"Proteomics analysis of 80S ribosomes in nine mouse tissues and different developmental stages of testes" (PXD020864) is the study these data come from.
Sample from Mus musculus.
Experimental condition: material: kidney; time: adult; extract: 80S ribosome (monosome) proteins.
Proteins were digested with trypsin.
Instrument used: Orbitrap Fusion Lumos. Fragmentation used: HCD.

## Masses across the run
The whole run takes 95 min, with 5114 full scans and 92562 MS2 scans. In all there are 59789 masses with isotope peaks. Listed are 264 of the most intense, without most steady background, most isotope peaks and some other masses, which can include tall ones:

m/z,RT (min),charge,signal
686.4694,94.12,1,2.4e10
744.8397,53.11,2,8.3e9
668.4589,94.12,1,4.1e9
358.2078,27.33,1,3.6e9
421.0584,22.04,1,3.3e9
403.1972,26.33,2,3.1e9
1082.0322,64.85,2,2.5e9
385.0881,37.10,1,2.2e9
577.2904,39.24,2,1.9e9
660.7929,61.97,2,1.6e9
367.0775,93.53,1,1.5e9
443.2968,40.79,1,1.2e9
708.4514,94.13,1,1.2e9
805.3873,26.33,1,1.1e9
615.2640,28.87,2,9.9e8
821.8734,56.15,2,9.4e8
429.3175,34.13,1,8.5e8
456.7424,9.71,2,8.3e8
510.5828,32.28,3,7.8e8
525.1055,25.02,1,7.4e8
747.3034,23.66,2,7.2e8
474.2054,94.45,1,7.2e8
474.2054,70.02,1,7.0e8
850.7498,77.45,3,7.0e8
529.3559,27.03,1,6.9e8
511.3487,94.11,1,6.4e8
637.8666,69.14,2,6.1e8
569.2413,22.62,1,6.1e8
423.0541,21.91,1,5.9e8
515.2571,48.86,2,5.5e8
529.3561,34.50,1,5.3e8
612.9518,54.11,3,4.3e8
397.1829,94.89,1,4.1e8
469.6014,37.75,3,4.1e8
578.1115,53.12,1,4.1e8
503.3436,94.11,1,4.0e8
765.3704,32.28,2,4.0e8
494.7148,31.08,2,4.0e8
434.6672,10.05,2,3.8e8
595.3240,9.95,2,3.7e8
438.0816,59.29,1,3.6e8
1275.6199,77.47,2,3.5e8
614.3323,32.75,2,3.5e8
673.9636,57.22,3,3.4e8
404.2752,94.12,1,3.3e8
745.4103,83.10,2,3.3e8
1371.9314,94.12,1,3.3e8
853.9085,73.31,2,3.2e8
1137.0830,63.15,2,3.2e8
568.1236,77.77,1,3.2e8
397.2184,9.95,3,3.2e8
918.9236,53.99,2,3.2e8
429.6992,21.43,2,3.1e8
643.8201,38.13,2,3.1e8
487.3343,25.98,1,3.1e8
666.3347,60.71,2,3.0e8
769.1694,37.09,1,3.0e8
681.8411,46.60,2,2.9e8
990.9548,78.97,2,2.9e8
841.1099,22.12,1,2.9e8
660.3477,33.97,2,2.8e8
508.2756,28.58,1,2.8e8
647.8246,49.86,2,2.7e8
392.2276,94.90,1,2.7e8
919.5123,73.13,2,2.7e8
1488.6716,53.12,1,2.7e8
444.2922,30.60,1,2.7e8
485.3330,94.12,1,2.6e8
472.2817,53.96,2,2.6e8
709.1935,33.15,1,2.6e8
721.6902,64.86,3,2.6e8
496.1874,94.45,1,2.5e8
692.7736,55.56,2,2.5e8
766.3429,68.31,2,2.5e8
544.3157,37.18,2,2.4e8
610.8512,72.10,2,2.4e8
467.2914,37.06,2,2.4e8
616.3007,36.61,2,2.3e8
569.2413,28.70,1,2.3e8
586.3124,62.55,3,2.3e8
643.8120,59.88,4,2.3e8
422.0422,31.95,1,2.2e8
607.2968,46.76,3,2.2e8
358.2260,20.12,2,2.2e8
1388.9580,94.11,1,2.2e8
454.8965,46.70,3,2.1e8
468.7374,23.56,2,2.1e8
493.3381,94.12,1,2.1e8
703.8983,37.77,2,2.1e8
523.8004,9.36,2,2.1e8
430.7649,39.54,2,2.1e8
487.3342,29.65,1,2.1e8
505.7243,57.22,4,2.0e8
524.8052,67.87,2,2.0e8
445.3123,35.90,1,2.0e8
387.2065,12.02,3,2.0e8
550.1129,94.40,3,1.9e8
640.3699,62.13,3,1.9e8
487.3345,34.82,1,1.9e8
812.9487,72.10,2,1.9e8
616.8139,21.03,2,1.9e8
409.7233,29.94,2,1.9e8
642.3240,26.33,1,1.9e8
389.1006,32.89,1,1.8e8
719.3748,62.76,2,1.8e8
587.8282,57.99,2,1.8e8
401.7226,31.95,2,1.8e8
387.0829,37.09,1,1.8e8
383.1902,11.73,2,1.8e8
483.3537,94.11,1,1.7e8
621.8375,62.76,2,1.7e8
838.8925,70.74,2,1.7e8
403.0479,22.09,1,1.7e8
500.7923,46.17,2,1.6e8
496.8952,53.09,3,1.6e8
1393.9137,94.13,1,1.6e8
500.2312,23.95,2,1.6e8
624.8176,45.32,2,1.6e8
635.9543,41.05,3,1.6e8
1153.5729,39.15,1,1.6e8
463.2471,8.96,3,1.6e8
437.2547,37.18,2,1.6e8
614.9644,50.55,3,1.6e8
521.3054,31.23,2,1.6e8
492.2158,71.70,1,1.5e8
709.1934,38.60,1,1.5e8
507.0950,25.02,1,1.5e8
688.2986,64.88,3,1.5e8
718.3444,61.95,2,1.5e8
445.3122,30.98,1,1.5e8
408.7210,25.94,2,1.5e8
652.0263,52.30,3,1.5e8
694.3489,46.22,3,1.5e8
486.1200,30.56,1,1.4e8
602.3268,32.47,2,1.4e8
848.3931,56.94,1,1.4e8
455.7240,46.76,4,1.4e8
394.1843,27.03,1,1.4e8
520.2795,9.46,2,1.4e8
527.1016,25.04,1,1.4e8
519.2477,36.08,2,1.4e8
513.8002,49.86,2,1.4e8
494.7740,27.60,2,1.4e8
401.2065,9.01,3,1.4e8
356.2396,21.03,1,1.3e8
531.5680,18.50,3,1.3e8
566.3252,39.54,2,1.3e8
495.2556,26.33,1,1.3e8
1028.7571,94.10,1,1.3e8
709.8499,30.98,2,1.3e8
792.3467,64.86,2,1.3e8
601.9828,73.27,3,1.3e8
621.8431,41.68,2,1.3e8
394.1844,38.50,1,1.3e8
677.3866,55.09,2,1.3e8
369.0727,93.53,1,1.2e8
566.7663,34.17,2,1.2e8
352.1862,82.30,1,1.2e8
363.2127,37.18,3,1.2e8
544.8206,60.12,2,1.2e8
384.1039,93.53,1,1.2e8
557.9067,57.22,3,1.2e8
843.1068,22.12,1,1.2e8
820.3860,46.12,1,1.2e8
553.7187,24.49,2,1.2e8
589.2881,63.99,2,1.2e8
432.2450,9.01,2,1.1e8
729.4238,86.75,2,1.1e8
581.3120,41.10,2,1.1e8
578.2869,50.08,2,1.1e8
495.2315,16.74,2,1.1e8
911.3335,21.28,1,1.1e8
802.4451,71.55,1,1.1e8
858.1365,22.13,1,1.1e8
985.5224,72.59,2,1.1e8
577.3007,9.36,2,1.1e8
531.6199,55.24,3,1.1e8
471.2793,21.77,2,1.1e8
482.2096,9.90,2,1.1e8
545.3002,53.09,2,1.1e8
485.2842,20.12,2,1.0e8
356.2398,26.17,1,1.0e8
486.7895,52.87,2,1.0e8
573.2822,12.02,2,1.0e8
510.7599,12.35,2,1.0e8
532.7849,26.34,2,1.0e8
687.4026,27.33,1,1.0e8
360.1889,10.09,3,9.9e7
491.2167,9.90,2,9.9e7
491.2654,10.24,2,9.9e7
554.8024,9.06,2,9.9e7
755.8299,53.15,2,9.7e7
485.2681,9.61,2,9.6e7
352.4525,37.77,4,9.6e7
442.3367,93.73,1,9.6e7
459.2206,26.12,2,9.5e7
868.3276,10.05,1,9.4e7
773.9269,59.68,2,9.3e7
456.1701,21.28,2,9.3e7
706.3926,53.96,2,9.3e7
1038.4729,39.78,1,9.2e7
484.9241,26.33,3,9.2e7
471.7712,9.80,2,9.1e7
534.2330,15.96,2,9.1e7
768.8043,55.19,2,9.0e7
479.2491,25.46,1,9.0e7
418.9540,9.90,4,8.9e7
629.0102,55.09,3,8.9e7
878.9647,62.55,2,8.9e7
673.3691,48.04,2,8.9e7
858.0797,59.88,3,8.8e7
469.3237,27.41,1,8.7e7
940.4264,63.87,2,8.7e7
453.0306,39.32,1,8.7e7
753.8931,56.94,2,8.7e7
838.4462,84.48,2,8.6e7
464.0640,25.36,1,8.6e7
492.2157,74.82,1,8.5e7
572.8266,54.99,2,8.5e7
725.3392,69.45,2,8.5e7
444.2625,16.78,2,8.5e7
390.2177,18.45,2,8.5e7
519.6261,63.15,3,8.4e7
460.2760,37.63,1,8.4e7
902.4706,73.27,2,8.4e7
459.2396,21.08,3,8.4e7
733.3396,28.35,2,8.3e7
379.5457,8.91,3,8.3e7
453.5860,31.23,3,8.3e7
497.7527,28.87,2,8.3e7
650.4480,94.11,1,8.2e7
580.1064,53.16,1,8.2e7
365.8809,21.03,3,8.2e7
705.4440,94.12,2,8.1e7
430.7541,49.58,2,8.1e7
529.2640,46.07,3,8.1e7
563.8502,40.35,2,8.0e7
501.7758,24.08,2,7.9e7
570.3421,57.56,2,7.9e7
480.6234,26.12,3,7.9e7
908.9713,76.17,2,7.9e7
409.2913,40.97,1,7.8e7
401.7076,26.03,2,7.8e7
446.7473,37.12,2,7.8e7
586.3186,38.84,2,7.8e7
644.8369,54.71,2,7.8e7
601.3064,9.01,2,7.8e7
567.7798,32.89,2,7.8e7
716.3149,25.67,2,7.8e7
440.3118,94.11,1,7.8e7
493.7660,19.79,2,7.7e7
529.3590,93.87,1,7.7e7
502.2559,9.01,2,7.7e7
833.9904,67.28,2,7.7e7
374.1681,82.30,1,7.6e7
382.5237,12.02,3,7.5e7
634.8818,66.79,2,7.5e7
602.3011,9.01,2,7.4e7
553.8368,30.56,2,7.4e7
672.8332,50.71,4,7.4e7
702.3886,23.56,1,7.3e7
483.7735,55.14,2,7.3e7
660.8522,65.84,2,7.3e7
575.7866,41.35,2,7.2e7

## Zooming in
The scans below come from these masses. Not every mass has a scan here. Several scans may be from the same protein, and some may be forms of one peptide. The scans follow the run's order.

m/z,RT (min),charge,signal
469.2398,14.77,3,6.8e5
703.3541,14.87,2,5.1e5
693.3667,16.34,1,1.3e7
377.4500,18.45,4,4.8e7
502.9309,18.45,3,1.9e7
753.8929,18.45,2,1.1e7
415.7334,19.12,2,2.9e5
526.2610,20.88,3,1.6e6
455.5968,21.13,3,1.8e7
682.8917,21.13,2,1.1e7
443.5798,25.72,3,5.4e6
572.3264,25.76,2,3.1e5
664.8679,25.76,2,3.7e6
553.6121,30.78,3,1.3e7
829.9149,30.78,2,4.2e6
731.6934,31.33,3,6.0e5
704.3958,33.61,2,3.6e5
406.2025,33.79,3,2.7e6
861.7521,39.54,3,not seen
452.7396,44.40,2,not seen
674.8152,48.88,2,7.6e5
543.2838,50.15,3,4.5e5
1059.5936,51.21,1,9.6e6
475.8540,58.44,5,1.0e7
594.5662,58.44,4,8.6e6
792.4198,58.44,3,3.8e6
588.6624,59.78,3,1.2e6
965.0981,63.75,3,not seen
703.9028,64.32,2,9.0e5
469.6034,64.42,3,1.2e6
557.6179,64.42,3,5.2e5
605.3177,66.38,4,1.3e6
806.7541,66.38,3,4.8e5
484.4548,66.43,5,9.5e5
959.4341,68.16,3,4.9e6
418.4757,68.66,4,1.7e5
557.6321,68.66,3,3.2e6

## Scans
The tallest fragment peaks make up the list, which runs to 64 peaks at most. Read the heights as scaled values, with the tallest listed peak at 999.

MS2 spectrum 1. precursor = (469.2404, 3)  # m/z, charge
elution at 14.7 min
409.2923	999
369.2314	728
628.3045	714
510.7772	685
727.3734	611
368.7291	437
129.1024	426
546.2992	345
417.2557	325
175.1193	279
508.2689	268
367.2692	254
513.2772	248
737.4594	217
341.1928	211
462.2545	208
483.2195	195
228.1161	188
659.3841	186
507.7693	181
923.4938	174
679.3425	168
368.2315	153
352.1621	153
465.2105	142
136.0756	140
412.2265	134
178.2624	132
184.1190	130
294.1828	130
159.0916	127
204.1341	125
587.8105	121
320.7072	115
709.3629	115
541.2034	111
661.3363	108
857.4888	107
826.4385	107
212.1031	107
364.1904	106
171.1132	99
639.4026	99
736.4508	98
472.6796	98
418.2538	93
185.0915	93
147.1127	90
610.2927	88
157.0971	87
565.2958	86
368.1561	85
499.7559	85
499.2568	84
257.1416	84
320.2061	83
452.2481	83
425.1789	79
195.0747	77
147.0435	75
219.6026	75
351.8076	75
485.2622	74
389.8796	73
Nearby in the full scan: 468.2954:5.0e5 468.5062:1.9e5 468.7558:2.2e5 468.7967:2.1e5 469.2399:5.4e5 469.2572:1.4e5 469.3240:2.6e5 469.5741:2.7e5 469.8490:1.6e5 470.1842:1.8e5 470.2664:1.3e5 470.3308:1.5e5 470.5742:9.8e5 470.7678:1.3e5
Fragment annotation:
147.1127 → y1
204.1341 → y2
341.1928 → y3
412.2265 → y4
513.2772 → y5
257.1416 → y5^2+
628.3045 → y6
727.3734 → y7
364.1904 → y7^2+
826.4385 → y8
923.4938 → y9
462.2545 → y9^2+
510.7772 → y10^2+
212.1031 → b2
483.2195 → b5
679.3425 → b7
129.1024 → y1-H2O
610.2927 → y6-H2O
709.3629 → y7-H2O
195.0747 → b2-NH3
368.1561 → b4-H2O
465.2105 → b5-H2O
661.3363 → b7-H2O
294.1828 → int(PPV)
425.1789 → int(DTAH)
565.2958 → int(PSSPPV)
Top hit: NPSSPPVVDTAHGK 0.99

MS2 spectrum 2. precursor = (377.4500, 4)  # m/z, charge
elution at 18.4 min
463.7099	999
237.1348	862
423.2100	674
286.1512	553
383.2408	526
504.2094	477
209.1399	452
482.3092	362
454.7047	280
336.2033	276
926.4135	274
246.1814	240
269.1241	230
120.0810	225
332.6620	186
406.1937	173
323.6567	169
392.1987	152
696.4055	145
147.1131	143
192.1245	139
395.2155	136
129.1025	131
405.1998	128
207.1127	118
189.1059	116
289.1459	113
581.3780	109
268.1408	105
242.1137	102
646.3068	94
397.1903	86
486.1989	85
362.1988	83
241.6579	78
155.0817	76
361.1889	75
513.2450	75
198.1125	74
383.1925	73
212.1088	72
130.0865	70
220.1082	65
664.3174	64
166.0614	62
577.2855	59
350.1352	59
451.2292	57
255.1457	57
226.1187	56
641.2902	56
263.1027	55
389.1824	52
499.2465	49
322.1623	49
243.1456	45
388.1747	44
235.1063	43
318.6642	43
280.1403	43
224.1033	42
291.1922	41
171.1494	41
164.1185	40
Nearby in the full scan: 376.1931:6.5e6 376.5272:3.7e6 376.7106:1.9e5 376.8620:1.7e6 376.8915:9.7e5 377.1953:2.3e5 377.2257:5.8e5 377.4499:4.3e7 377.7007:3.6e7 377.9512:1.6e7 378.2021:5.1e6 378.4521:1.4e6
Fragment annotation:
147.1131 → y1
246.1814 → y2
383.2408 → y3
192.1245 → y3^2+
482.3092 → y4
241.6579 → y4^2+
581.3780 → y5
291.1922 → y5^2+
696.4055 → y6
362.1988 → y10^3+
286.1512 → b2
423.2100 → b3
212.1088 → b3^2+
577.2855 → b5
289.1459 → b5^2+
664.3174 → b6
332.6620 → b6^2+
406.1937 → b7^2+
926.4135 → b8
463.7099 → b8^2+
513.2450 → b9^2+
129.1025 → y1-H2O
130.0865 → y1-NH3
268.1408 → b2-H2O
269.1241 → b2-NH3
405.1998 → b3-H2O
280.1403 → b5-H2O^2+
646.3068 → b6-H2O
323.6567 → b6-H2O^2+
397.1903 → b7-H2O^2+
454.7047 → b8-H2O^2+
395.2155 → a3
155.0817 → int(PG)
207.1127 → int(SF-CO)
209.1399 → int(VH-CO)
224.1033 → int(PGS-H2O)
235.1063 → int(SF)
237.1348 → int(VH)
242.1137 → int(PGS)
263.1027 → int(FD)
336.2033 → int(VVH)
350.1352 → int(SFD)
389.1824 → int(PGSF)
451.2292 → int(DVVH)
504.2094 → int(PGSFD)
120.0810 → immonium F
Top hit: ERHPGSFDVVHVK 0.99

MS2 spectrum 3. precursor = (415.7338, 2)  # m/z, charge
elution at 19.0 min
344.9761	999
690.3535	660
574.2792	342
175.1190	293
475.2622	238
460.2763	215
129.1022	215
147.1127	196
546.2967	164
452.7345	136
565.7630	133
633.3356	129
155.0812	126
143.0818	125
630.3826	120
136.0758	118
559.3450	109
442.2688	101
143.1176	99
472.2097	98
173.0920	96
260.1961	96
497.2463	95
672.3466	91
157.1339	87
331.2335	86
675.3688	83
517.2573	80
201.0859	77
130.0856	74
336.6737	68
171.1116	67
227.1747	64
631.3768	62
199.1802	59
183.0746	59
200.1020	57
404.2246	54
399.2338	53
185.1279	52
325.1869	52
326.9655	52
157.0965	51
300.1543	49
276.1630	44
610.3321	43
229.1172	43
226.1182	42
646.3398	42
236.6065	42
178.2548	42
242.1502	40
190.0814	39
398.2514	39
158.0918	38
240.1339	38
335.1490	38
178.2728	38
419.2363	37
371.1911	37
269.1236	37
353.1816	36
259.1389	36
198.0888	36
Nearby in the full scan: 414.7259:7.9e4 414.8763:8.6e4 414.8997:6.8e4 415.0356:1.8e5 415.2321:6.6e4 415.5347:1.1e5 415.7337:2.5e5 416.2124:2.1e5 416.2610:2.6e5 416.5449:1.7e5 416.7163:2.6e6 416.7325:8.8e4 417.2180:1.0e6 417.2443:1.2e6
Fragment annotation:
147.1127 → y1
260.1961 → y2
331.2335 → y3
460.2763 → y4
559.3450 → y5
630.3826 → y6
201.0859 → b2
371.1911 → b4
129.1022 → y1-H2O
130.0856 → y1-NH3
442.2688 → y4-H2O
183.0746 → b2-H2O
353.1816 → b4-H2O
173.0920 → a2
Top hit: EAAVEALK 0.99

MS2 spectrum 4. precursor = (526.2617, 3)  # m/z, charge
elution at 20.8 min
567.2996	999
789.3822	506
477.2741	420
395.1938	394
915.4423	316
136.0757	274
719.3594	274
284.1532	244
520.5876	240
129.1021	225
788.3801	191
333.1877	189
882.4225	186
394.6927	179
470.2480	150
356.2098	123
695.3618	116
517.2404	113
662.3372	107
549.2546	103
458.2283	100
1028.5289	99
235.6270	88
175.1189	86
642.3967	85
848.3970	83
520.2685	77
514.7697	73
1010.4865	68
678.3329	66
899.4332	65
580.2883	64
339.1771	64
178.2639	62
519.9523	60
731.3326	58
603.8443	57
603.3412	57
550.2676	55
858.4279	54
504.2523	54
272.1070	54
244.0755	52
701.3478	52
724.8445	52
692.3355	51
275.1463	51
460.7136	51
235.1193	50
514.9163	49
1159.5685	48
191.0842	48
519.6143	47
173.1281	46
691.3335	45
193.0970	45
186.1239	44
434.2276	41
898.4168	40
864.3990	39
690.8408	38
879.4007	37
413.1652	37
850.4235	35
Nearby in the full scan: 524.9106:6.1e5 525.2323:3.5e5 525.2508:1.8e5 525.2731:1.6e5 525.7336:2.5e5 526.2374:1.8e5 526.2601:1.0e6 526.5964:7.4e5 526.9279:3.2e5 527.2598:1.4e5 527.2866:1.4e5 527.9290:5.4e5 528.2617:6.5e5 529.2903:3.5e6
Fragment annotation:
175.1189 → y1
333.1877 → y3
470.2480 → y4
235.6270 → y4^2+
567.2996 → y5
284.1532 → y5^2+
695.3618 → y6
858.4279 → y7
915.4423 → y8
458.2283 → y8^2+
1028.5289 → y9
514.7697 → y9^2+
1159.5685 → y10
580.2883 → y10^2+
724.8445 → y13^2+
186.1239 → b2
549.2546 → b5
662.3372 → b6
719.3594 → b7
882.4225 → b8
1010.4865 → b9
550.2676 → y5-NH3
275.1463 → y5-H2O^2+
678.3329 → y6-NH3
339.1771 → y6-H2O^2+
898.4168 → y8-NH3
701.3478 → b7-H2O
520.5876 → p-NH3^3+
235.1193 → int(PH)
136.0757 → immonium Y
Top hit: KGTMMIGYQPHGTR 0.99

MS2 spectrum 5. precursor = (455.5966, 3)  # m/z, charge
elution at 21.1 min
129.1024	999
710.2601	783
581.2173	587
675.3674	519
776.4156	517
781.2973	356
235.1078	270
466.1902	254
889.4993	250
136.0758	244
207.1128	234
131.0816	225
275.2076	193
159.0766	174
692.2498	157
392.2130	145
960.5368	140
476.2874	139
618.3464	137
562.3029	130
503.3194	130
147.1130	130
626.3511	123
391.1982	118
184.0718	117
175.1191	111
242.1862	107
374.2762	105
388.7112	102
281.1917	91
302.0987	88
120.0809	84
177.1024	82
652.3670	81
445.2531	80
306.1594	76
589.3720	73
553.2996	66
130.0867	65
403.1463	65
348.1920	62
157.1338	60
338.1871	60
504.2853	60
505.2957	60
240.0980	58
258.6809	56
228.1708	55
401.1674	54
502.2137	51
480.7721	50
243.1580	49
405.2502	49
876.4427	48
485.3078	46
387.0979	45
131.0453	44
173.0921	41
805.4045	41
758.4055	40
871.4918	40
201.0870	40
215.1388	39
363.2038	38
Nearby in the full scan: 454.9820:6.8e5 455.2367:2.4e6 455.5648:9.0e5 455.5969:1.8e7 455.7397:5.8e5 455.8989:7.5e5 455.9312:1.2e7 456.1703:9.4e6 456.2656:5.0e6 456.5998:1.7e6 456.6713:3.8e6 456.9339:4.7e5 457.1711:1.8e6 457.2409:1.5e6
Fragment annotation:
147.1130 → y1
275.2076 → y2
374.2762 → y3
503.3194 → y4
618.3464 → y5
675.3674 → y6
338.1871 → y6^2+
776.4156 → y7
388.7112 → y7^2+
889.4993 → y8
445.2531 → y8^2+
960.5368 → y9
480.7721 → y9^2+
562.3029 → y10^2+
626.3511 → y11^2+
242.1862 → b2
405.2502 → b3
476.2874 → b4
589.3720 → b5
129.1024 → y1-H2O
130.0867 → y1-NH3
485.3078 → y4-H2O
243.1580 → y4-H2O^2+
758.4055 → y7-H2O
871.4918 → y8-H2O
553.2996 → y10-H2O^2+
302.0987 → int(GDE)
348.1920 → int(YAL)
363.2038 → int(KYA)
401.1674 → int(GDEV)
403.1463 → int(TGDE)
136.0758 → immonium Y
Top hit: LKYALTGDEVKK 0.99

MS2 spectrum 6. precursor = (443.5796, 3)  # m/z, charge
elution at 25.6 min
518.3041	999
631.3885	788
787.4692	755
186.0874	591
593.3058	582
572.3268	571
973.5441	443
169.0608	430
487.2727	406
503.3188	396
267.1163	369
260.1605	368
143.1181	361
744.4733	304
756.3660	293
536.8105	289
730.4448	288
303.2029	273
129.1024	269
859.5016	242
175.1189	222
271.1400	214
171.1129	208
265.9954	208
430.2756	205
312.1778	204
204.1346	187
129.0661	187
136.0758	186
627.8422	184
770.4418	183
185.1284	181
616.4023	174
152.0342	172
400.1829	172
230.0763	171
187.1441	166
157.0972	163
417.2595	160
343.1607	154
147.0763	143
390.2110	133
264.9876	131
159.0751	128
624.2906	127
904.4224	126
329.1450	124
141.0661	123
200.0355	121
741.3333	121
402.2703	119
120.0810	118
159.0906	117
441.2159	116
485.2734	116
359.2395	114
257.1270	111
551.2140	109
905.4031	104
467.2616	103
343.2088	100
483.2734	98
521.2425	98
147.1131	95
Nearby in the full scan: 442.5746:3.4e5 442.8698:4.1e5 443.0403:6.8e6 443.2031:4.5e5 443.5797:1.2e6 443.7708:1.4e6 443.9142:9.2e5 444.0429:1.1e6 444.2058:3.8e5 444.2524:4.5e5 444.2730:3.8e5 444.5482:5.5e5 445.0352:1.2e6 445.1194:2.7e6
Fragment annotation:
147.1131 → y1
417.2595 → y3
518.3041 → y4
631.3885 → y5
744.4733 → y6
859.5016 → y7
973.5441 → y8
487.2727 → y8^2+
536.8105 → y9^2+
572.3268 → y10^2+
186.0874 → b2
257.1270 → b3
129.1024 → y1-H2O
627.8422 → y11-NH3^2+
169.0608 → b2-NH3
329.1450 → int(VND)
343.1607 → int(NDL)
400.1829 → int(AVND)
Top hit: GQAVNDLITNRK 0.99
Looks chimeric with: VGNLTVVGK [z=2] - b2 157.0972, y2 204.1346, b3 271.1400, y3 303.2029, y4 402.2703, b5 485.2734, y5 503.3188, y6 616.4023, y7 730.4448, y8 787.4692

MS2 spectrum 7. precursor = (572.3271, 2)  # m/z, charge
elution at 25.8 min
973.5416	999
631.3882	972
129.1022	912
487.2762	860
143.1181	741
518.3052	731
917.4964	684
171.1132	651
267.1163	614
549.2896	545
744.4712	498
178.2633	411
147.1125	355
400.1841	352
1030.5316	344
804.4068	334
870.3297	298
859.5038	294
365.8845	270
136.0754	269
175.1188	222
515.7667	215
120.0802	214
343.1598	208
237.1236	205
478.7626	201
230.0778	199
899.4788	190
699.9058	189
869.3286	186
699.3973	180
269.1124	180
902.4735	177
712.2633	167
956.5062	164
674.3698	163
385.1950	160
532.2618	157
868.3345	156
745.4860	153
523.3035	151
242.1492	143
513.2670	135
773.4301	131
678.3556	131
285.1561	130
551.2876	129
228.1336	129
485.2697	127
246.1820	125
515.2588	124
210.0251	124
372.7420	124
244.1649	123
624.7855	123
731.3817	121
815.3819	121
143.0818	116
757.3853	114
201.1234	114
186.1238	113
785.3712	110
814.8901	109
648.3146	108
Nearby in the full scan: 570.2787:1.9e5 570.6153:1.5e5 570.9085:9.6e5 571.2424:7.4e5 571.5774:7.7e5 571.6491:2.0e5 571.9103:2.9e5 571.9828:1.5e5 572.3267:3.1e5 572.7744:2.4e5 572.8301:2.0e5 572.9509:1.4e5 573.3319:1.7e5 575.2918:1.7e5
Compared with scan 6, this peptide measures about 185.08 Da lighter. Recurring here: that scan's y1, y4, y5, y6, y7, y8 and y8^2+.
Fragment annotation:
147.1125 → y1
518.3052 → y4
631.3882 → y5
744.4712 → y6
372.7420 → y6^2+
859.5038 → y7
973.5416 → y8
487.2762 → y8^2+
171.1132 → b2
285.1561 → b3
400.1841 → b4
513.2670 → b5
129.1022 → y1-H2O
956.5062 → y8-NH3
478.7626 → y8-NH3^2+
143.1181 → a2
485.2697 → a5
230.0778 → int(ND)
343.1598 → int(NDL)
Top hit: AVNDLITNRK 0.99

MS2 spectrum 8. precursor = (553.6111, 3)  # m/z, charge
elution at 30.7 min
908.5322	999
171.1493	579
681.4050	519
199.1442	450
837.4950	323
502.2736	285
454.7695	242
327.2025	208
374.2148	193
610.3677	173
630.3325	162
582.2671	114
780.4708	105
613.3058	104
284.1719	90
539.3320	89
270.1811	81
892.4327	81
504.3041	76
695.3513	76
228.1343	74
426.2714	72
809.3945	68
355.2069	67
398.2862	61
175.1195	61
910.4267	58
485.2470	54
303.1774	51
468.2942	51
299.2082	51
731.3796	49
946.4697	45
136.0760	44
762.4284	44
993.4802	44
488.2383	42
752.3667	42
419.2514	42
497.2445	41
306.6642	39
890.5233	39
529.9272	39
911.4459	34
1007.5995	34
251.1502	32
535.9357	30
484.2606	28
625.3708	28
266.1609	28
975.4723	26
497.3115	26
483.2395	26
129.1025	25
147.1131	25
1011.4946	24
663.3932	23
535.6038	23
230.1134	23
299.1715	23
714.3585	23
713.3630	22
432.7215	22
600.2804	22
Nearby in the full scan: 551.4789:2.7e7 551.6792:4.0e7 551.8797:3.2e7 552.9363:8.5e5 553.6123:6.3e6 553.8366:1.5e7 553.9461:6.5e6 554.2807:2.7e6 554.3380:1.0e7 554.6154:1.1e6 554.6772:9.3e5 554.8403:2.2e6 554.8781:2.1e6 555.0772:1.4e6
Fragment annotation:
175.1195 → y1
303.1774 → y2
374.2148 → y3
502.2736 → y4
630.3325 → y5
731.3796 → y6
946.4697 → y9
600.2804 → b5
713.3630 → b6
484.2606 → y4-H2O
485.2470 → y4-NH3
613.3058 → y5-NH3
714.3585 → y6-NH3
582.2671 → b5-H2O
695.3513 → b6-H2O
752.3667 → b7-H2O
809.3945 → b8-H2O
1011.4946 → b10-H2O
228.1343 → int(IGG)
136.0760 → immonium Y
Top hit: EGYLHIGGTTQQAQR 0.99

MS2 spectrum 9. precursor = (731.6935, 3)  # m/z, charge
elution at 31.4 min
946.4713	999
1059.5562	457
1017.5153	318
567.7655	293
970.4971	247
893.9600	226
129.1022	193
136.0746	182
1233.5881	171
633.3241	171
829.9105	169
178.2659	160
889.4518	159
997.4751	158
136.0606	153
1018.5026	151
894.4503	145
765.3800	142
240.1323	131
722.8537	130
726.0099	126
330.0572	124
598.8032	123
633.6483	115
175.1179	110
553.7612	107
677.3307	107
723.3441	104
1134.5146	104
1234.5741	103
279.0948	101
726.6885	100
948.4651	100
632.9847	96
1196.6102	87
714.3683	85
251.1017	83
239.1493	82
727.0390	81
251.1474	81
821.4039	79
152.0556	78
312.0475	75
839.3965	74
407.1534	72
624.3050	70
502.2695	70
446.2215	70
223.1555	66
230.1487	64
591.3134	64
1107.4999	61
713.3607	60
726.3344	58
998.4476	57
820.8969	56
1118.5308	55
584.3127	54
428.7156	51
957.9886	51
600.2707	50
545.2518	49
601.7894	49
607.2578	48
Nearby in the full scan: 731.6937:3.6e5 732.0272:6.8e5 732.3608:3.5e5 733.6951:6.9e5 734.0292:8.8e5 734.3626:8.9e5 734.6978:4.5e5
Relative to scan 8, the neutral mass is about 534.25 Da heavier. Recurring here: scan 8's y1, y4 and y9. Moved by the same mass: that scan's b5 to 1134.5146 (b9 here).
Fragment annotation:
175.1179 → y1
502.2695 → y4
889.4518 → y8
946.4713 → y9
1059.5562 → y10
1196.6102 → y11
598.8032 → y11^2+
765.3800 → y14^2+
829.9105 → y15^2+
893.9600 → y16^2+
957.9886 → y17^2+
279.0948 → b2
407.1534 → b3
997.4751 → b8
1134.5146 → b9
567.7655 → b9^2+
624.3050 → b10^2+
713.3607 → y6-H2O
820.8969 → y15-H2O^2+
821.4039 → y15-NH3^2+
722.8537 → b13-H2O^2+
723.3441 → b13-NH3^2+
251.1017 → a2
726.0099 → p-NH3^3+
223.1555 → int(LH-CO)
251.1474 → int(LH)
136.0746 → immonium Y
Top hit: YDQKEGYLHIGGTTQQAQR 0.99

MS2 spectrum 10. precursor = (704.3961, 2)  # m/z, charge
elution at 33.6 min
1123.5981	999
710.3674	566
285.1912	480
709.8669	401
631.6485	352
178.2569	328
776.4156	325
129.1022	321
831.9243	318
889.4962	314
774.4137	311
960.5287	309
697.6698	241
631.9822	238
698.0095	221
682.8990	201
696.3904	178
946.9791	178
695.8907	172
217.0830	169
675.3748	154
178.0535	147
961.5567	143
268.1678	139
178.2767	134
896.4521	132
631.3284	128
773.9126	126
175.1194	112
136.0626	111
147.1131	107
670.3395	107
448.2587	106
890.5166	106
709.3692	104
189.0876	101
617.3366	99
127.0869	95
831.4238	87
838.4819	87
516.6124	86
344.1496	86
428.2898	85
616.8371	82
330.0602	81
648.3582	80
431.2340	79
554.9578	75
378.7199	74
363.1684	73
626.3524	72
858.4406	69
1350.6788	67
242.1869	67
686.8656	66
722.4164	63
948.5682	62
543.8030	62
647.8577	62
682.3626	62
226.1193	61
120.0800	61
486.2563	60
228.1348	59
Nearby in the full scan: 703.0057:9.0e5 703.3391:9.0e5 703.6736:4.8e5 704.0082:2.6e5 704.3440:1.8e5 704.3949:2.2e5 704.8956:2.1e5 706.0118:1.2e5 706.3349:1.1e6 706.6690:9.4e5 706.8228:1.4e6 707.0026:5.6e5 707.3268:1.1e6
Relative to scan 5, this peptide measures about 43.01 Da heavier. The peaks in common include that scan's y1, y6, y7, y8 and y9. Moved by the same mass, divided by the ion's charge: scan 5's b2 to 285.1912, b3 to 448.2587, y11^2+ to 647.8577.
Fragment annotation:
147.1131 → y1
675.3748 → y6
776.4156 → y7
889.4962 → y8
960.5287 → y9
1123.5981 → y10
647.8577 → y11^2+
285.1912 → b2
448.2587 → b3
129.1022 → y1-H2O
268.1678 → b2-NH3
431.2340 → b3-NH3
695.8907 → p-NH3^2+
648.3582 → y11^2+ 13C
696.3904 → p-NH3^2+ 13C
Top hit: LK[Carbamyl]YALTGDEVKK 0.55; alternatively [Carbamyl]-LKYALTGDEVKK 0.30

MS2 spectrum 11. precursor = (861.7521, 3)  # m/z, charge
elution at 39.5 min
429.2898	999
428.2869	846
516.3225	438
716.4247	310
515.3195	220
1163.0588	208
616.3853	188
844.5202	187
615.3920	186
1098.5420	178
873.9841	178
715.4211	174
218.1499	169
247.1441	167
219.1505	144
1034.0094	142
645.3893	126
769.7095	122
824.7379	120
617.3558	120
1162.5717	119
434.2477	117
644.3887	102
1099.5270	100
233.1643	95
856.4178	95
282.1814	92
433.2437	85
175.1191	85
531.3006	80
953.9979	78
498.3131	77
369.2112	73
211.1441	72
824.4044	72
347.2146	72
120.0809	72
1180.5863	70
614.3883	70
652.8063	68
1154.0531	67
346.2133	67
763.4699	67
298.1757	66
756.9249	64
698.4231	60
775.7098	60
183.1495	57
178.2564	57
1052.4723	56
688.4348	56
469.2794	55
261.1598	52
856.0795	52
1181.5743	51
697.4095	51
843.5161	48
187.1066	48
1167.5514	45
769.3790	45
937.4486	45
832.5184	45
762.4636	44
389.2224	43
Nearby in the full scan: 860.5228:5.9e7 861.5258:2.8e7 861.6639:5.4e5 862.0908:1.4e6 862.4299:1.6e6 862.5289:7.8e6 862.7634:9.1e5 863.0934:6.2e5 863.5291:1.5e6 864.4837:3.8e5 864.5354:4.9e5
Fragment annotation: none made
Top hit: no confident match

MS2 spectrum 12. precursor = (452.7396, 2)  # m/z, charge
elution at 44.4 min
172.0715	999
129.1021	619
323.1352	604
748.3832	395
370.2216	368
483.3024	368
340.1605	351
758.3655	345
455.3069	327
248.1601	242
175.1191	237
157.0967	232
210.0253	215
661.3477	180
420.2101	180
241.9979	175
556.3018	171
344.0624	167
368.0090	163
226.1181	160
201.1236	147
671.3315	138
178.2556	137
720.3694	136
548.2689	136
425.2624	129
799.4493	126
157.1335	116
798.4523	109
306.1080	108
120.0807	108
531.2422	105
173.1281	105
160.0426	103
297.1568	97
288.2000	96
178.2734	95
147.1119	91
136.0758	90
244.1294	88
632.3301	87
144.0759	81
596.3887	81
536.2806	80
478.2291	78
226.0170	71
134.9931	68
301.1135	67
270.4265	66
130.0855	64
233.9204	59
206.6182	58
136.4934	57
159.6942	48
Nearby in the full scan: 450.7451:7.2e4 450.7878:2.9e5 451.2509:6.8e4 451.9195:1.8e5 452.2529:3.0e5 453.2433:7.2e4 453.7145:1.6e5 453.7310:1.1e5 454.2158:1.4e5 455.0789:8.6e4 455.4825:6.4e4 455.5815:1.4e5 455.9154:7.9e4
Fragment annotation:
147.1119 → y1
248.1601 → y2
420.2101 → y4
548.2689 → y5
661.3477 → y6
748.3832 → y7
157.0967 → b1
244.1294 → b2
758.3655 → b7
130.0855 → y1-NH3
531.2422 → y5-NH3
226.1181 → b2-H2O
129.1021 → a1
301.1135 → int(QGD)
Top hit: [Carbamyl]-LSLQGDTK 0.85; alternatively none of these 0.15

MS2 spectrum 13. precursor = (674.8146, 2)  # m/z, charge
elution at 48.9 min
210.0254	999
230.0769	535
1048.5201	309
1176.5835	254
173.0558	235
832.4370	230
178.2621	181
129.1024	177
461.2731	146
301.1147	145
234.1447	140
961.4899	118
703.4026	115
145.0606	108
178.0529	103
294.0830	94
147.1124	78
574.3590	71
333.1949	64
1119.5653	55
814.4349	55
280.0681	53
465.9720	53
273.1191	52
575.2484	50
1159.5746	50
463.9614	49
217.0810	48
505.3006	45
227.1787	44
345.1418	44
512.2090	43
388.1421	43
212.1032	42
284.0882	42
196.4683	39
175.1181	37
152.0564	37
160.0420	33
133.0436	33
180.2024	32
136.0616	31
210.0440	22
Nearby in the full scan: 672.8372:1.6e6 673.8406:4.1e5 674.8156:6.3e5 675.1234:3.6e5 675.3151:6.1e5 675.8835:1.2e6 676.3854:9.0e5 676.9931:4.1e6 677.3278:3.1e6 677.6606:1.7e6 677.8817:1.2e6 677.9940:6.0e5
Fragment annotation:
147.1124 → y1
234.1447 → y2
461.2731 → y4
574.3590 → y5
703.4026 → y6
832.4370 → y7
961.4899 → y8
1048.5201 → y9
1119.5653 → y10
1176.5835 → y11
173.0558 → b1
230.0769 → b2
301.1147 → b3
388.1421 → b4
129.1024 → y1-H2O
814.4349 → y7-H2O
145.0606 → a1
273.1191 → a3
217.0810 → int(SE)
345.1418 → int(GASE)
Top hit: [Carbamyl]-EGASEEEINLSK 0.90

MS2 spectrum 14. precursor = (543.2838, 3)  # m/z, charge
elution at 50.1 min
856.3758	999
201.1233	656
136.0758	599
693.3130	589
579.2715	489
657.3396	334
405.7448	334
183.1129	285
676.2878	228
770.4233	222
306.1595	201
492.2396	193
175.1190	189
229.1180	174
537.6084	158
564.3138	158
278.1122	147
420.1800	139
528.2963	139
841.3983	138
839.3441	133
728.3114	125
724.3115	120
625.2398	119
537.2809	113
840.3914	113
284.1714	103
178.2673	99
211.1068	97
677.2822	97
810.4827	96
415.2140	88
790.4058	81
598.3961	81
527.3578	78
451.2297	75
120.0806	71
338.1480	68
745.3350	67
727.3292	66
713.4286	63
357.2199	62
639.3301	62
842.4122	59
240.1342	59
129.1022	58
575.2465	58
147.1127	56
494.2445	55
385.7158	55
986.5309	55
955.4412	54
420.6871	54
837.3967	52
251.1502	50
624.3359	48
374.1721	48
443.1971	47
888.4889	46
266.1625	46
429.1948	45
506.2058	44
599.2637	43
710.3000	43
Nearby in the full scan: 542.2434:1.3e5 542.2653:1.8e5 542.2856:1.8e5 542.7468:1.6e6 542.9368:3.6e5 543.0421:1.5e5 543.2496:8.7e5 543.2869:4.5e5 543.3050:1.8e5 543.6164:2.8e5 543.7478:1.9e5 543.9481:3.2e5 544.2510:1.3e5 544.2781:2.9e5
Fragment annotation:
147.1127 → y1
284.1714 → y2
415.2140 → y3
528.2963 → y4
657.3396 → y5
770.4233 → y6
385.7158 → y6^2+
745.3350 → b6
129.1022 → y1-H2O
266.1625 → y2-H2O
639.3301 → y5-H2O
240.1342 → b2-NH3
120.0806 → b2-H2O^2+
599.2637 → b5-NH3
727.3292 → b6-H2O
728.3114 → b6-NH3
841.3983 → b7-NH3
537.2809 → p-H2O^3+
537.6084 → p-NH3^3+
Top hit: QKTEEELLEIMHK 0.99
Looks chimeric with: EVYNSWMR [z=2] - y1 175.1190, b2 229.1180, y2 306.1595, y3 492.2396, y4 579.2715, y5 693.3130, y6 856.3758, y7 955.4412

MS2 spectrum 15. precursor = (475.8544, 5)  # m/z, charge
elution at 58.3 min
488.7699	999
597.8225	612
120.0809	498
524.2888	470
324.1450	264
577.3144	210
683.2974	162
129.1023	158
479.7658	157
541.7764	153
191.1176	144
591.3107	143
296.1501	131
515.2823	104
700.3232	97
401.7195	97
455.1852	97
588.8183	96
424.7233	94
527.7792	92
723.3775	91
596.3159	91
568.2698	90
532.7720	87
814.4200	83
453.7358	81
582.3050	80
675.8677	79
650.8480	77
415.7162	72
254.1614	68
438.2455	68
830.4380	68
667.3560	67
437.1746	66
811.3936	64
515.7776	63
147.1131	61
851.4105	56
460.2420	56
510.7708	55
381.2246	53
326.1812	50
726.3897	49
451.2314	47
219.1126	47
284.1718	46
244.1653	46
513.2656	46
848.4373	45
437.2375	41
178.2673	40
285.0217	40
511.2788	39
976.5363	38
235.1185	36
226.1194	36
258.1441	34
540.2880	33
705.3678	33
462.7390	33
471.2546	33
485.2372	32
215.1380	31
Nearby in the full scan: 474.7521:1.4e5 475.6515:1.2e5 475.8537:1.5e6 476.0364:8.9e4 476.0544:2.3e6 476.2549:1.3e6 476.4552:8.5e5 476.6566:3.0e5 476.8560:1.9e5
Fragment annotation:
147.1131 → y1
284.1718 → y2
381.2246 → y3
191.1176 → y3^2+
438.2455 → y4
723.3775 → y7
976.5363 → y9
488.7699 → y9^2+
326.1812 → y9^3+
524.2888 → y10^2+
597.8225 → y11^2+
675.8677 → y13^2+
726.3897 → y14^2+
324.1450 → b2
455.1852 → b3
568.2698 → b4
683.2974 → b5
811.3936 → b6
462.7390 → b7^2+
513.2656 → b8^2+
541.7764 → b9^2+
591.3107 → b10^2+
129.1023 → y1-H2O
705.3678 → y7-H2O
479.7658 → y9-H2O^2+
515.2823 → y10-H2O^2+
515.7776 → y10-NH3^2+
588.8183 → y11-H2O^2+
667.3560 → y13-NH3^2+
437.1746 → b3-H2O
453.7358 → b7-H2O^2+
532.7720 → b9-H2O^2+
582.3050 → b10-H2O^2+
296.1501 → a2
215.1380 → int(LT)
219.1126 → int(FA)
235.1185 → int(PH)
254.1614 → int(PR)
258.1441 → int(TGV)
596.3159 → int(PRPSTG)
120.0809 → immonium F
Top hit: HWMLDKLTGVFAPRPSTGPHK 0.99

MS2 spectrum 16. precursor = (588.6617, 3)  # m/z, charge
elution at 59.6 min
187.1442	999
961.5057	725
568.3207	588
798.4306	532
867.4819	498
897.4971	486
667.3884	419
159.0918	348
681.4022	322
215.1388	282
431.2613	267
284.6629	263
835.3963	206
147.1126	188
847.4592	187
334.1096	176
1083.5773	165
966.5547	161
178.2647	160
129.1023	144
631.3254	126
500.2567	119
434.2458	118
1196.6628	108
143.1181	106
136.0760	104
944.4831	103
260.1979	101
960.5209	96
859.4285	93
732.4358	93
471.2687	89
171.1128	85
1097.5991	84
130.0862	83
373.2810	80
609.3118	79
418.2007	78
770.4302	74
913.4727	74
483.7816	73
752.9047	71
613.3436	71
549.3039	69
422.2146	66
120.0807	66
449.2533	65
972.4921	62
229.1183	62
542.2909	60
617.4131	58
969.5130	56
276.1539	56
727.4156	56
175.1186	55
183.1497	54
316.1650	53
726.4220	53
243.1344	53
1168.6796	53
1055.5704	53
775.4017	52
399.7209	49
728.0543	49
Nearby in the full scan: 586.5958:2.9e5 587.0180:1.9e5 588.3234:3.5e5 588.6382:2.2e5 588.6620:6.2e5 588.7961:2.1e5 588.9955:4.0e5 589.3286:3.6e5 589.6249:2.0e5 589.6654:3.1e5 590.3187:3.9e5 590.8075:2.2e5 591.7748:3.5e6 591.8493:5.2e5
Fragment annotation:
147.1126 → y1
260.1979 → y2
431.2613 → y5
681.4022 → y7
867.4819 → y8
434.2458 → y8^2+
966.5547 → y9
483.7816 → y9^2+
1097.5991 → y10
549.3039 → y10^2+
471.2687 → b4
568.3207 → b5
284.6629 → b5^2+
667.3884 → b6
798.4306 → b7
399.7209 → b7^2+
897.4971 → b8
449.2533 → b8^2+
1083.5773 → b9
542.2909 → b9^2+
1196.6628 → b10
752.9047 → b14^2+
129.1023 → y1-H2O
130.0862 → y1-NH3
276.1539 → b5-NH3^2+
770.4302 → a7
143.1181 → int(GL-CO)
171.1128 → int(GL)
159.0918 → immonium W
Top hit: NSRLPVMVWIHGGGLK 0.99

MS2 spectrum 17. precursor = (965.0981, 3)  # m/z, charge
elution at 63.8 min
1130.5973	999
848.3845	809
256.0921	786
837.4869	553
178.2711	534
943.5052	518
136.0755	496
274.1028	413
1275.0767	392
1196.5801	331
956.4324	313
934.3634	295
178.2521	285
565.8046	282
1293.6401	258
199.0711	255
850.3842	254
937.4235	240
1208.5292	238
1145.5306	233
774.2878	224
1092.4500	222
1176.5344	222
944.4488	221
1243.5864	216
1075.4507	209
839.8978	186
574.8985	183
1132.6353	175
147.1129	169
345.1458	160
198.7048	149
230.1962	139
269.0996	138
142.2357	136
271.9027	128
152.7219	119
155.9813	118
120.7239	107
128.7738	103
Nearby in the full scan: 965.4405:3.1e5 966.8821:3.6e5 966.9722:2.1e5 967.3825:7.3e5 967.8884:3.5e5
Fragment annotation:
147.1129 → y1
1130.5973 → y10
565.8046 → y10^2+
1293.6401 → y11
274.1028 → b3
345.1458 → b4
199.0711 → b2-H2O
256.0921 → b3-H2O
136.0755 → immonium Y
Top hit: DTGAPTYM[Oxidation]YEYQYYPSFSSPQRPK with an M+1 precursor 0.50; alternatively DTGAPTYM[Oxidation]YEYQ[Deamidated]YYPSFSSPQRPK 0.10; alternatively none of these 0.40

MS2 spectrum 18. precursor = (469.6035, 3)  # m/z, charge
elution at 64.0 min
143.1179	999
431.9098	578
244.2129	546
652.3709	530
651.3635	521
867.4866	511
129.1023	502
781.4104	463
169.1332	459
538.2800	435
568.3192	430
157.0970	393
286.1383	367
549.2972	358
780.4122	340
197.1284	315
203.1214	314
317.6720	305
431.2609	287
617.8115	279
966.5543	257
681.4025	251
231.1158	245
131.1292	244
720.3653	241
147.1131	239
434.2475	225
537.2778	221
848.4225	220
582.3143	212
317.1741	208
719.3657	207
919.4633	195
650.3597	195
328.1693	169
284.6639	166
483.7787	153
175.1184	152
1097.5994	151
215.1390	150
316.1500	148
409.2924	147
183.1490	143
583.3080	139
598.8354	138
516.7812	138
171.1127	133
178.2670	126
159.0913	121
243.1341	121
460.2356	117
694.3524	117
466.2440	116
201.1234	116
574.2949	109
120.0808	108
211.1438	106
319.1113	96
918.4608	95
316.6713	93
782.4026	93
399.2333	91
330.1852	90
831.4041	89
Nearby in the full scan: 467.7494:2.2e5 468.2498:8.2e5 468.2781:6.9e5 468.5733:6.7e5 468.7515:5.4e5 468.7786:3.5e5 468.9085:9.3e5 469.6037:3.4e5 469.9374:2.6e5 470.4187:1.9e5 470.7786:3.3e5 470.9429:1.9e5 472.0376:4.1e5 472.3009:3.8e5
Compared with scan 16, this peptide measures about 357.17 Da lighter. The peaks in common include that scan's y5, y7, y8, y8^2+, y9, y9^2+, y10 and y10^2+. Shifted by that mass: scan 16's b5 to 211.1438 (b2 here).
Fragment annotation:
147.1131 → y1
431.2609 → y5
568.3192 → y6
284.6639 → y6^2+
681.4025 → y7
867.4866 → y8
434.2475 → y8^2+
966.5543 → y9
483.7787 → y9^2+
1097.5994 → y10
549.2972 → y10^2+
598.8354 → y11^2+
431.9098 → y12^3+
211.1438 → b2
129.1023 → y1-H2O
183.1490 → a2
328.1693 → int(PVM)
330.1852 → int(VMV)
159.0913 → immonium W
Top hit: LPVMVWIHGGGLK 0.99

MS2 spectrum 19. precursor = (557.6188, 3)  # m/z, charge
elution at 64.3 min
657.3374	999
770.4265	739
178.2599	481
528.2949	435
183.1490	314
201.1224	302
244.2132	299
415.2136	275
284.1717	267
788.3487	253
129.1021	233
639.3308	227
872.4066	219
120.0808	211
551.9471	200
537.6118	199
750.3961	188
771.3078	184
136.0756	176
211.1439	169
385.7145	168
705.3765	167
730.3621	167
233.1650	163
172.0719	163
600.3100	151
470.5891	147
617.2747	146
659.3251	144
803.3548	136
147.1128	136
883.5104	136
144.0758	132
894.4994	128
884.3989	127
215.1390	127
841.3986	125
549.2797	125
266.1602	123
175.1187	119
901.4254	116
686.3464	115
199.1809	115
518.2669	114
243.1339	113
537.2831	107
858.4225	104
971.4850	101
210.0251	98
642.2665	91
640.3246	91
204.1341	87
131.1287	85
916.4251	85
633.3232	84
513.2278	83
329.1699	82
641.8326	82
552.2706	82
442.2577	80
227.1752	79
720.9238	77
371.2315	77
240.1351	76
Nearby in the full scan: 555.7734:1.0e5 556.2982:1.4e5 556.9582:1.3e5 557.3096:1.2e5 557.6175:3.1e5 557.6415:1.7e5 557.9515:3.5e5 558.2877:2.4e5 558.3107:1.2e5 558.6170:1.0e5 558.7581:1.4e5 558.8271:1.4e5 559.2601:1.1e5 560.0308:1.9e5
Against scan 14, this peptide measures about 43.00 Da heavier. Shared peaks include that scan's y1, y2, y3, y4, y5, y6 and y6^2+. Shifted by that mass: that scan's b6 to 788.3487.
Fragment annotation:
147.1128 → y1
284.1717 → y2
415.2136 → y3
528.2949 → y4
657.3374 → y5
329.1699 → y5^2+
770.4265 → y6
385.7145 → y6^2+
883.5104 → y7
442.2577 → y7^2+
686.3464 → y11^2+
750.3961 → y12^2+
172.0719 → b1
788.3487 → b6
901.4254 → b7
129.1021 → y1-H2O
266.1602 → y2-H2O
639.3308 → y5-H2O
640.3246 → y5-NH3
513.2278 → b4-NH3
642.2665 → b5-NH3
771.3078 → b6-NH3
884.3989 → b7-NH3
144.0758 → a1
551.9471 → p-NH3^3+
199.1809 → int(LL-CO)
215.1390 → int(EL-CO)
227.1752 → int(LL)
243.1339 → int(EL)
Top hit: [Carbamyl]-QKTEEELLEIMHK 0.85; alternatively none of these 0.15

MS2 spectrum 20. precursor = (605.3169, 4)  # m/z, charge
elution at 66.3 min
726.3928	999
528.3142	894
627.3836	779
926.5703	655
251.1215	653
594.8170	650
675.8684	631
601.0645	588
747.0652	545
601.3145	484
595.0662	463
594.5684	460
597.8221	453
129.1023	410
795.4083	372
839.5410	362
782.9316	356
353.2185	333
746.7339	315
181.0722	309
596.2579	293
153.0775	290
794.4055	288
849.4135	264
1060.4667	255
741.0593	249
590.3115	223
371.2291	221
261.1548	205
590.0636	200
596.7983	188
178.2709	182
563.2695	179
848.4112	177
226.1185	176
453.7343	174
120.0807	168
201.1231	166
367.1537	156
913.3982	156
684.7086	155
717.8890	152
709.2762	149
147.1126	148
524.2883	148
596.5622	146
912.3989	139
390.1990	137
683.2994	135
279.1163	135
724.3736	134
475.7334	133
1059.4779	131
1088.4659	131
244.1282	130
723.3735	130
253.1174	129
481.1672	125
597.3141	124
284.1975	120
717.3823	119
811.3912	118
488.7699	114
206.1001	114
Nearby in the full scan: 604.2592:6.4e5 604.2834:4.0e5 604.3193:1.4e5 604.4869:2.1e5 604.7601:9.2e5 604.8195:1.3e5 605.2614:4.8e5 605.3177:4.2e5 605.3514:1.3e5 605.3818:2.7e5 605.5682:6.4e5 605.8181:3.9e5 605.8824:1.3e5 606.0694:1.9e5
Compared with scan 15, the neutral mass is about 43.00 Da heavier. The peaks in common include scan 15's y1, y7, y9^2+, y10^2+, y11^2+, y13^2+ and y14^2+. Moved by the same mass: scan 15's b2 to 367.1537.
Fragment annotation:
147.1126 → y1
723.3735 → y7
488.7699 → y9^2+
524.2883 → y10^2+
597.8221 → y11^2+
675.8684 → y13^2+
726.3928 → y14^2+
782.9316 → y15^2+
684.7086 → y19^3+
746.7339 → y20^3+
181.0722 → b1
367.1537 → b2
129.1023 → y1-H2O
717.3823 → y14-H2O^2+
475.7334 → b7-NH3^2+
153.0775 → a1
601.0645 → p-NH3^4+
371.2291 → int(LTGV)
120.0807 → immonium F
601.3145 → p-NH3^4+ 13C
717.8890 → y14-H2O^2+ 13C
747.0652 → y20^3+ 13C
Top hit: [Carbamyl]-HWMLDKLTGVFAPRPSTGPHK 0.85; alternatively none of these 0.15

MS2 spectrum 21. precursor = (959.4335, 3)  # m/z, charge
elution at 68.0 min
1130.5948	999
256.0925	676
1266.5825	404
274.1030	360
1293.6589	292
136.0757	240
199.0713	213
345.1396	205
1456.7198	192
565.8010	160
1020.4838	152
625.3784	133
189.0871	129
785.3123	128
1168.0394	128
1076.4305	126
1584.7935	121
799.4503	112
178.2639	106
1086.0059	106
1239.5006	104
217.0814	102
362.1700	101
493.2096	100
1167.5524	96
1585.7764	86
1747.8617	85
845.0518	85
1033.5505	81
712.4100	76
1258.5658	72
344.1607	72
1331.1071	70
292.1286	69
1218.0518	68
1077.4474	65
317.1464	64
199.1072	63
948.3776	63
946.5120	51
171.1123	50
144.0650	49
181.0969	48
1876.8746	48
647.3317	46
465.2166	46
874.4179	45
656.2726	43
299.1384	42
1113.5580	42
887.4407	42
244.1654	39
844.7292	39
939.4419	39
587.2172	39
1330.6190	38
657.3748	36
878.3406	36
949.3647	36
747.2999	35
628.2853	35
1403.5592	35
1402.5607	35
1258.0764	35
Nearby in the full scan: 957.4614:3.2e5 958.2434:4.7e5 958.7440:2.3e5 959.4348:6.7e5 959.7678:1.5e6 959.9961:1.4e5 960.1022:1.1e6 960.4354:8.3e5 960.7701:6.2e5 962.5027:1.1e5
Fragment annotation:
244.1654 → y2
625.3784 → y5
712.4100 → y6
799.4503 → y7
946.5120 → y8
1033.5505 → y9
1130.5948 → y10
565.8010 → y10^2+
1293.6589 → y11
647.3317 → y11^2+
1456.7198 → y12
1584.7935 → y13
1747.8617 → y14
874.4179 → y14^2+
1876.8746 → y15
1020.4838 → y16^2+
1086.0059 → y17^2+
1218.0518 → y19^2+
1266.5825 → y20^2+
1330.6190 → y22^2+
217.0814 → b2
274.1030 → b3
345.1396 → b4
1113.5580 → y10-NH3
1258.0764 → y20-NH3^2+
199.0713 → b2-H2O
256.0925 → b3-H2O
1402.5607 → b12-H2O
1403.5592 → b12-NH3
189.0871 → a2
317.1464 → a4
171.1123 → int(PT-CO)
181.0969 → int(PT-H2O)
199.1072 → int(PT)
292.1286 → int(YQ)
344.1607 → int(PTY-H2O)
362.1700 → int(PTY)
493.2096 → int(PTYM)
587.2172 → int(YMYE)
656.2726 → int(PTYMY)
785.3123 → int(PTYMYE)
136.0757 → immonium Y
Top hit: DTGAPTYMYEYQYYPSFSSPQRPK 0.99

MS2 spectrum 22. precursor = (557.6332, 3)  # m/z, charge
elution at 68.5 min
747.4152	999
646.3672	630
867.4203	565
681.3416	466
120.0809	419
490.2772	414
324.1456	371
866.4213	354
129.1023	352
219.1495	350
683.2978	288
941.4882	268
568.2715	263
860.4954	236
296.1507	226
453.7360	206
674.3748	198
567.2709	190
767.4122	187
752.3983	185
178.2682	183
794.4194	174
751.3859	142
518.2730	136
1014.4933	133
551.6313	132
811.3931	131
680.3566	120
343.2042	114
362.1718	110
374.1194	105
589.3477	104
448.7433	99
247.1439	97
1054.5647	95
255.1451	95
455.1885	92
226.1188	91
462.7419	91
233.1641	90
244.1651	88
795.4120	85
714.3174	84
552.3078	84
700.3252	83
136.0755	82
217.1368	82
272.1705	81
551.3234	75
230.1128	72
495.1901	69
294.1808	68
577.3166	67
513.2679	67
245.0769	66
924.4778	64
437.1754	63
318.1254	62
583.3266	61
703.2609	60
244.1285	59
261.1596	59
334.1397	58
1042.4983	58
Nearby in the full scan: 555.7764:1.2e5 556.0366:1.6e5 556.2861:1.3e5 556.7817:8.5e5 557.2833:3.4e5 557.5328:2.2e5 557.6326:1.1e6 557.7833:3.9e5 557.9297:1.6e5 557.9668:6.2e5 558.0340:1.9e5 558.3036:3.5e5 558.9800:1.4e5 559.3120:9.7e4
Relative to scan 15, this peptide measures about 704.36 Da lighter. Recurring here: scan 15's b2, b3, b4, b5, b6, b7^2+ and b8^2+. Shifted by that mass: scan 15's y9 to 272.1705 (y2 here).
Fragment annotation:
272.1705 → y2
343.2042 → y3
490.2772 → y4
589.3477 → y5
646.3672 → y6
747.4152 → y7
860.4954 → y8
552.3078 → y10^2+
674.3748 → y12^2+
767.4122 → y13^2+
324.1456 → b2
455.1885 → b3
568.2715 → b4
683.2978 → b5
811.3931 → b6
924.4778 → b7
462.7419 → b7^2+
513.2679 → b8^2+
255.1451 → y2-NH3
437.1754 → b3-H2O
453.7360 → b7-H2O^2+
296.1507 → a2
551.6313 → p-H2O^3+
219.1495 → int(VF-CO)
244.1285 → int(DK)
247.1439 → int(VF)
318.1254 → int(WM)
120.0809 → immonium F
Top hit: HWMLDKLTGVFAPR 0.99

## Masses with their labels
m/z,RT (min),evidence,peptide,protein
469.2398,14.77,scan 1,NPSSPPVVDTAHGK,Ces1f
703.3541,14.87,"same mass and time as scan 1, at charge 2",NPSSPPVVDTAHGK,Ces1f
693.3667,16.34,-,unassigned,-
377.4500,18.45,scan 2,ERHPGSFDVVHVK,Rps4x
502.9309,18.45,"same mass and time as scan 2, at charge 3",ERHPGSFDVVHVK,Rps4x
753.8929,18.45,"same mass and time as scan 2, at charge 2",ERHPGSFDVVHVK,Rps4x
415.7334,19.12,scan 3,EAAVEALK,Nqo1
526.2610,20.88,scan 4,KGTMMIGYQPHGTR,Csad
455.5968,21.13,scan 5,LKYALTGDEVKK,Rps4x
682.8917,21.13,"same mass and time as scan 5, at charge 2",LKYALTGDEVKK,Rps4x
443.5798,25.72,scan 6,GQAVNDLITNRK,Ces1f
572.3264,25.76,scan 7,AVNDLITNRK,Ces1f
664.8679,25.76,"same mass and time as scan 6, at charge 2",GQAVNDLITNRK,Ces1f
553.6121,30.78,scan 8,EGYLHIGGTTQQAQR,Ces1f
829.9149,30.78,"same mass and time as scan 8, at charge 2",EGYLHIGGTTQQAQR,Ces1f
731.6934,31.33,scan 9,YDQKEGYLHIGGTTQQAQR,Ces1f
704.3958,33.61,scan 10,LK[Carbamyl]YALTGDEVKK (site uncertain),Rps4x
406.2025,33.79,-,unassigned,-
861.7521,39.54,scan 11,unassigned,-
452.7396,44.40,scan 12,[Carbamyl]-LSLQGDTK,Ces1f
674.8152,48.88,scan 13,[Carbamyl]-EGASEEEINLSK,Ces1f (or a close relative)
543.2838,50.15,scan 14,QKTEEELLEIMHK,Ces1f
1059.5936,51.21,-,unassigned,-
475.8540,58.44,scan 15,HWMLDKLTGVFAPRPSTGPHK,Rps4x
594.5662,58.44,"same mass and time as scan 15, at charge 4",HWMLDKLTGVFAPRPSTGPHK,Rps4x
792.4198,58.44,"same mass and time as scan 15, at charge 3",HWMLDKLTGVFAPRPSTGPHK,Rps4x
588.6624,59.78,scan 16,NSRLPVMVWIHGGGLK,Ces1f
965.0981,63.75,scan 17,DTGAPTYM[Oxidation]YEYQYYPSFSSPQRPK with an M+1 precursor (uncertain),"Ces1f, if the peptide is right"
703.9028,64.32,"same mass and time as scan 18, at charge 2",LPVMVWIHGGGLK,Ces1f
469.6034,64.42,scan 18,LPVMVWIHGGGLK,Ces1f
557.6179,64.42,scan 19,[Carbamyl]-QKTEEELLEIMHK,Ces1f
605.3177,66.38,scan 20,[Carbamyl]-HWMLDKLTGVFAPRPSTGPHK,Rps4x
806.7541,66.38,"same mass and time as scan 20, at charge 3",[Carbamyl]-HWMLDKLTGVFAPRPSTGPHK,Rps4x
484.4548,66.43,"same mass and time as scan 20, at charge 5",[Carbamyl]-HWMLDKLTGVFAPRPSTGPHK,Rps4x
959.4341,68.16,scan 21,DTGAPTYMYEYQYYPSFSSPQRPK,Ces1f
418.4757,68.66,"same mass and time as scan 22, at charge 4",HWMLDKLTGVFAPR,Rps4x
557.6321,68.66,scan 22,HWMLDKLTGVFAPR,Rps4x

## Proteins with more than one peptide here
- Scans 1, 6, 7, 8, 9, 12, 13, 14, 16, 18, 19 and 21: 11 peptides of Carboxylesterase 1F (Ces1f, Q91WU0). These scans cover residues 19-32, 94-105, 130-145, 287-299, 305-312, 437-460, 481-492 and 518-536 of its 561 residues. 1 of the peptides could also come from a close relative. Scan 17 may belong here too.
- Scans 2, 5, 10, 15, 20 and 22: 4 peptides of Small ribosomal subunit protein eS4 (Rps4x, P62702). These scans cover residues 17-37, 52-63 and 199-211 of its 263 residues.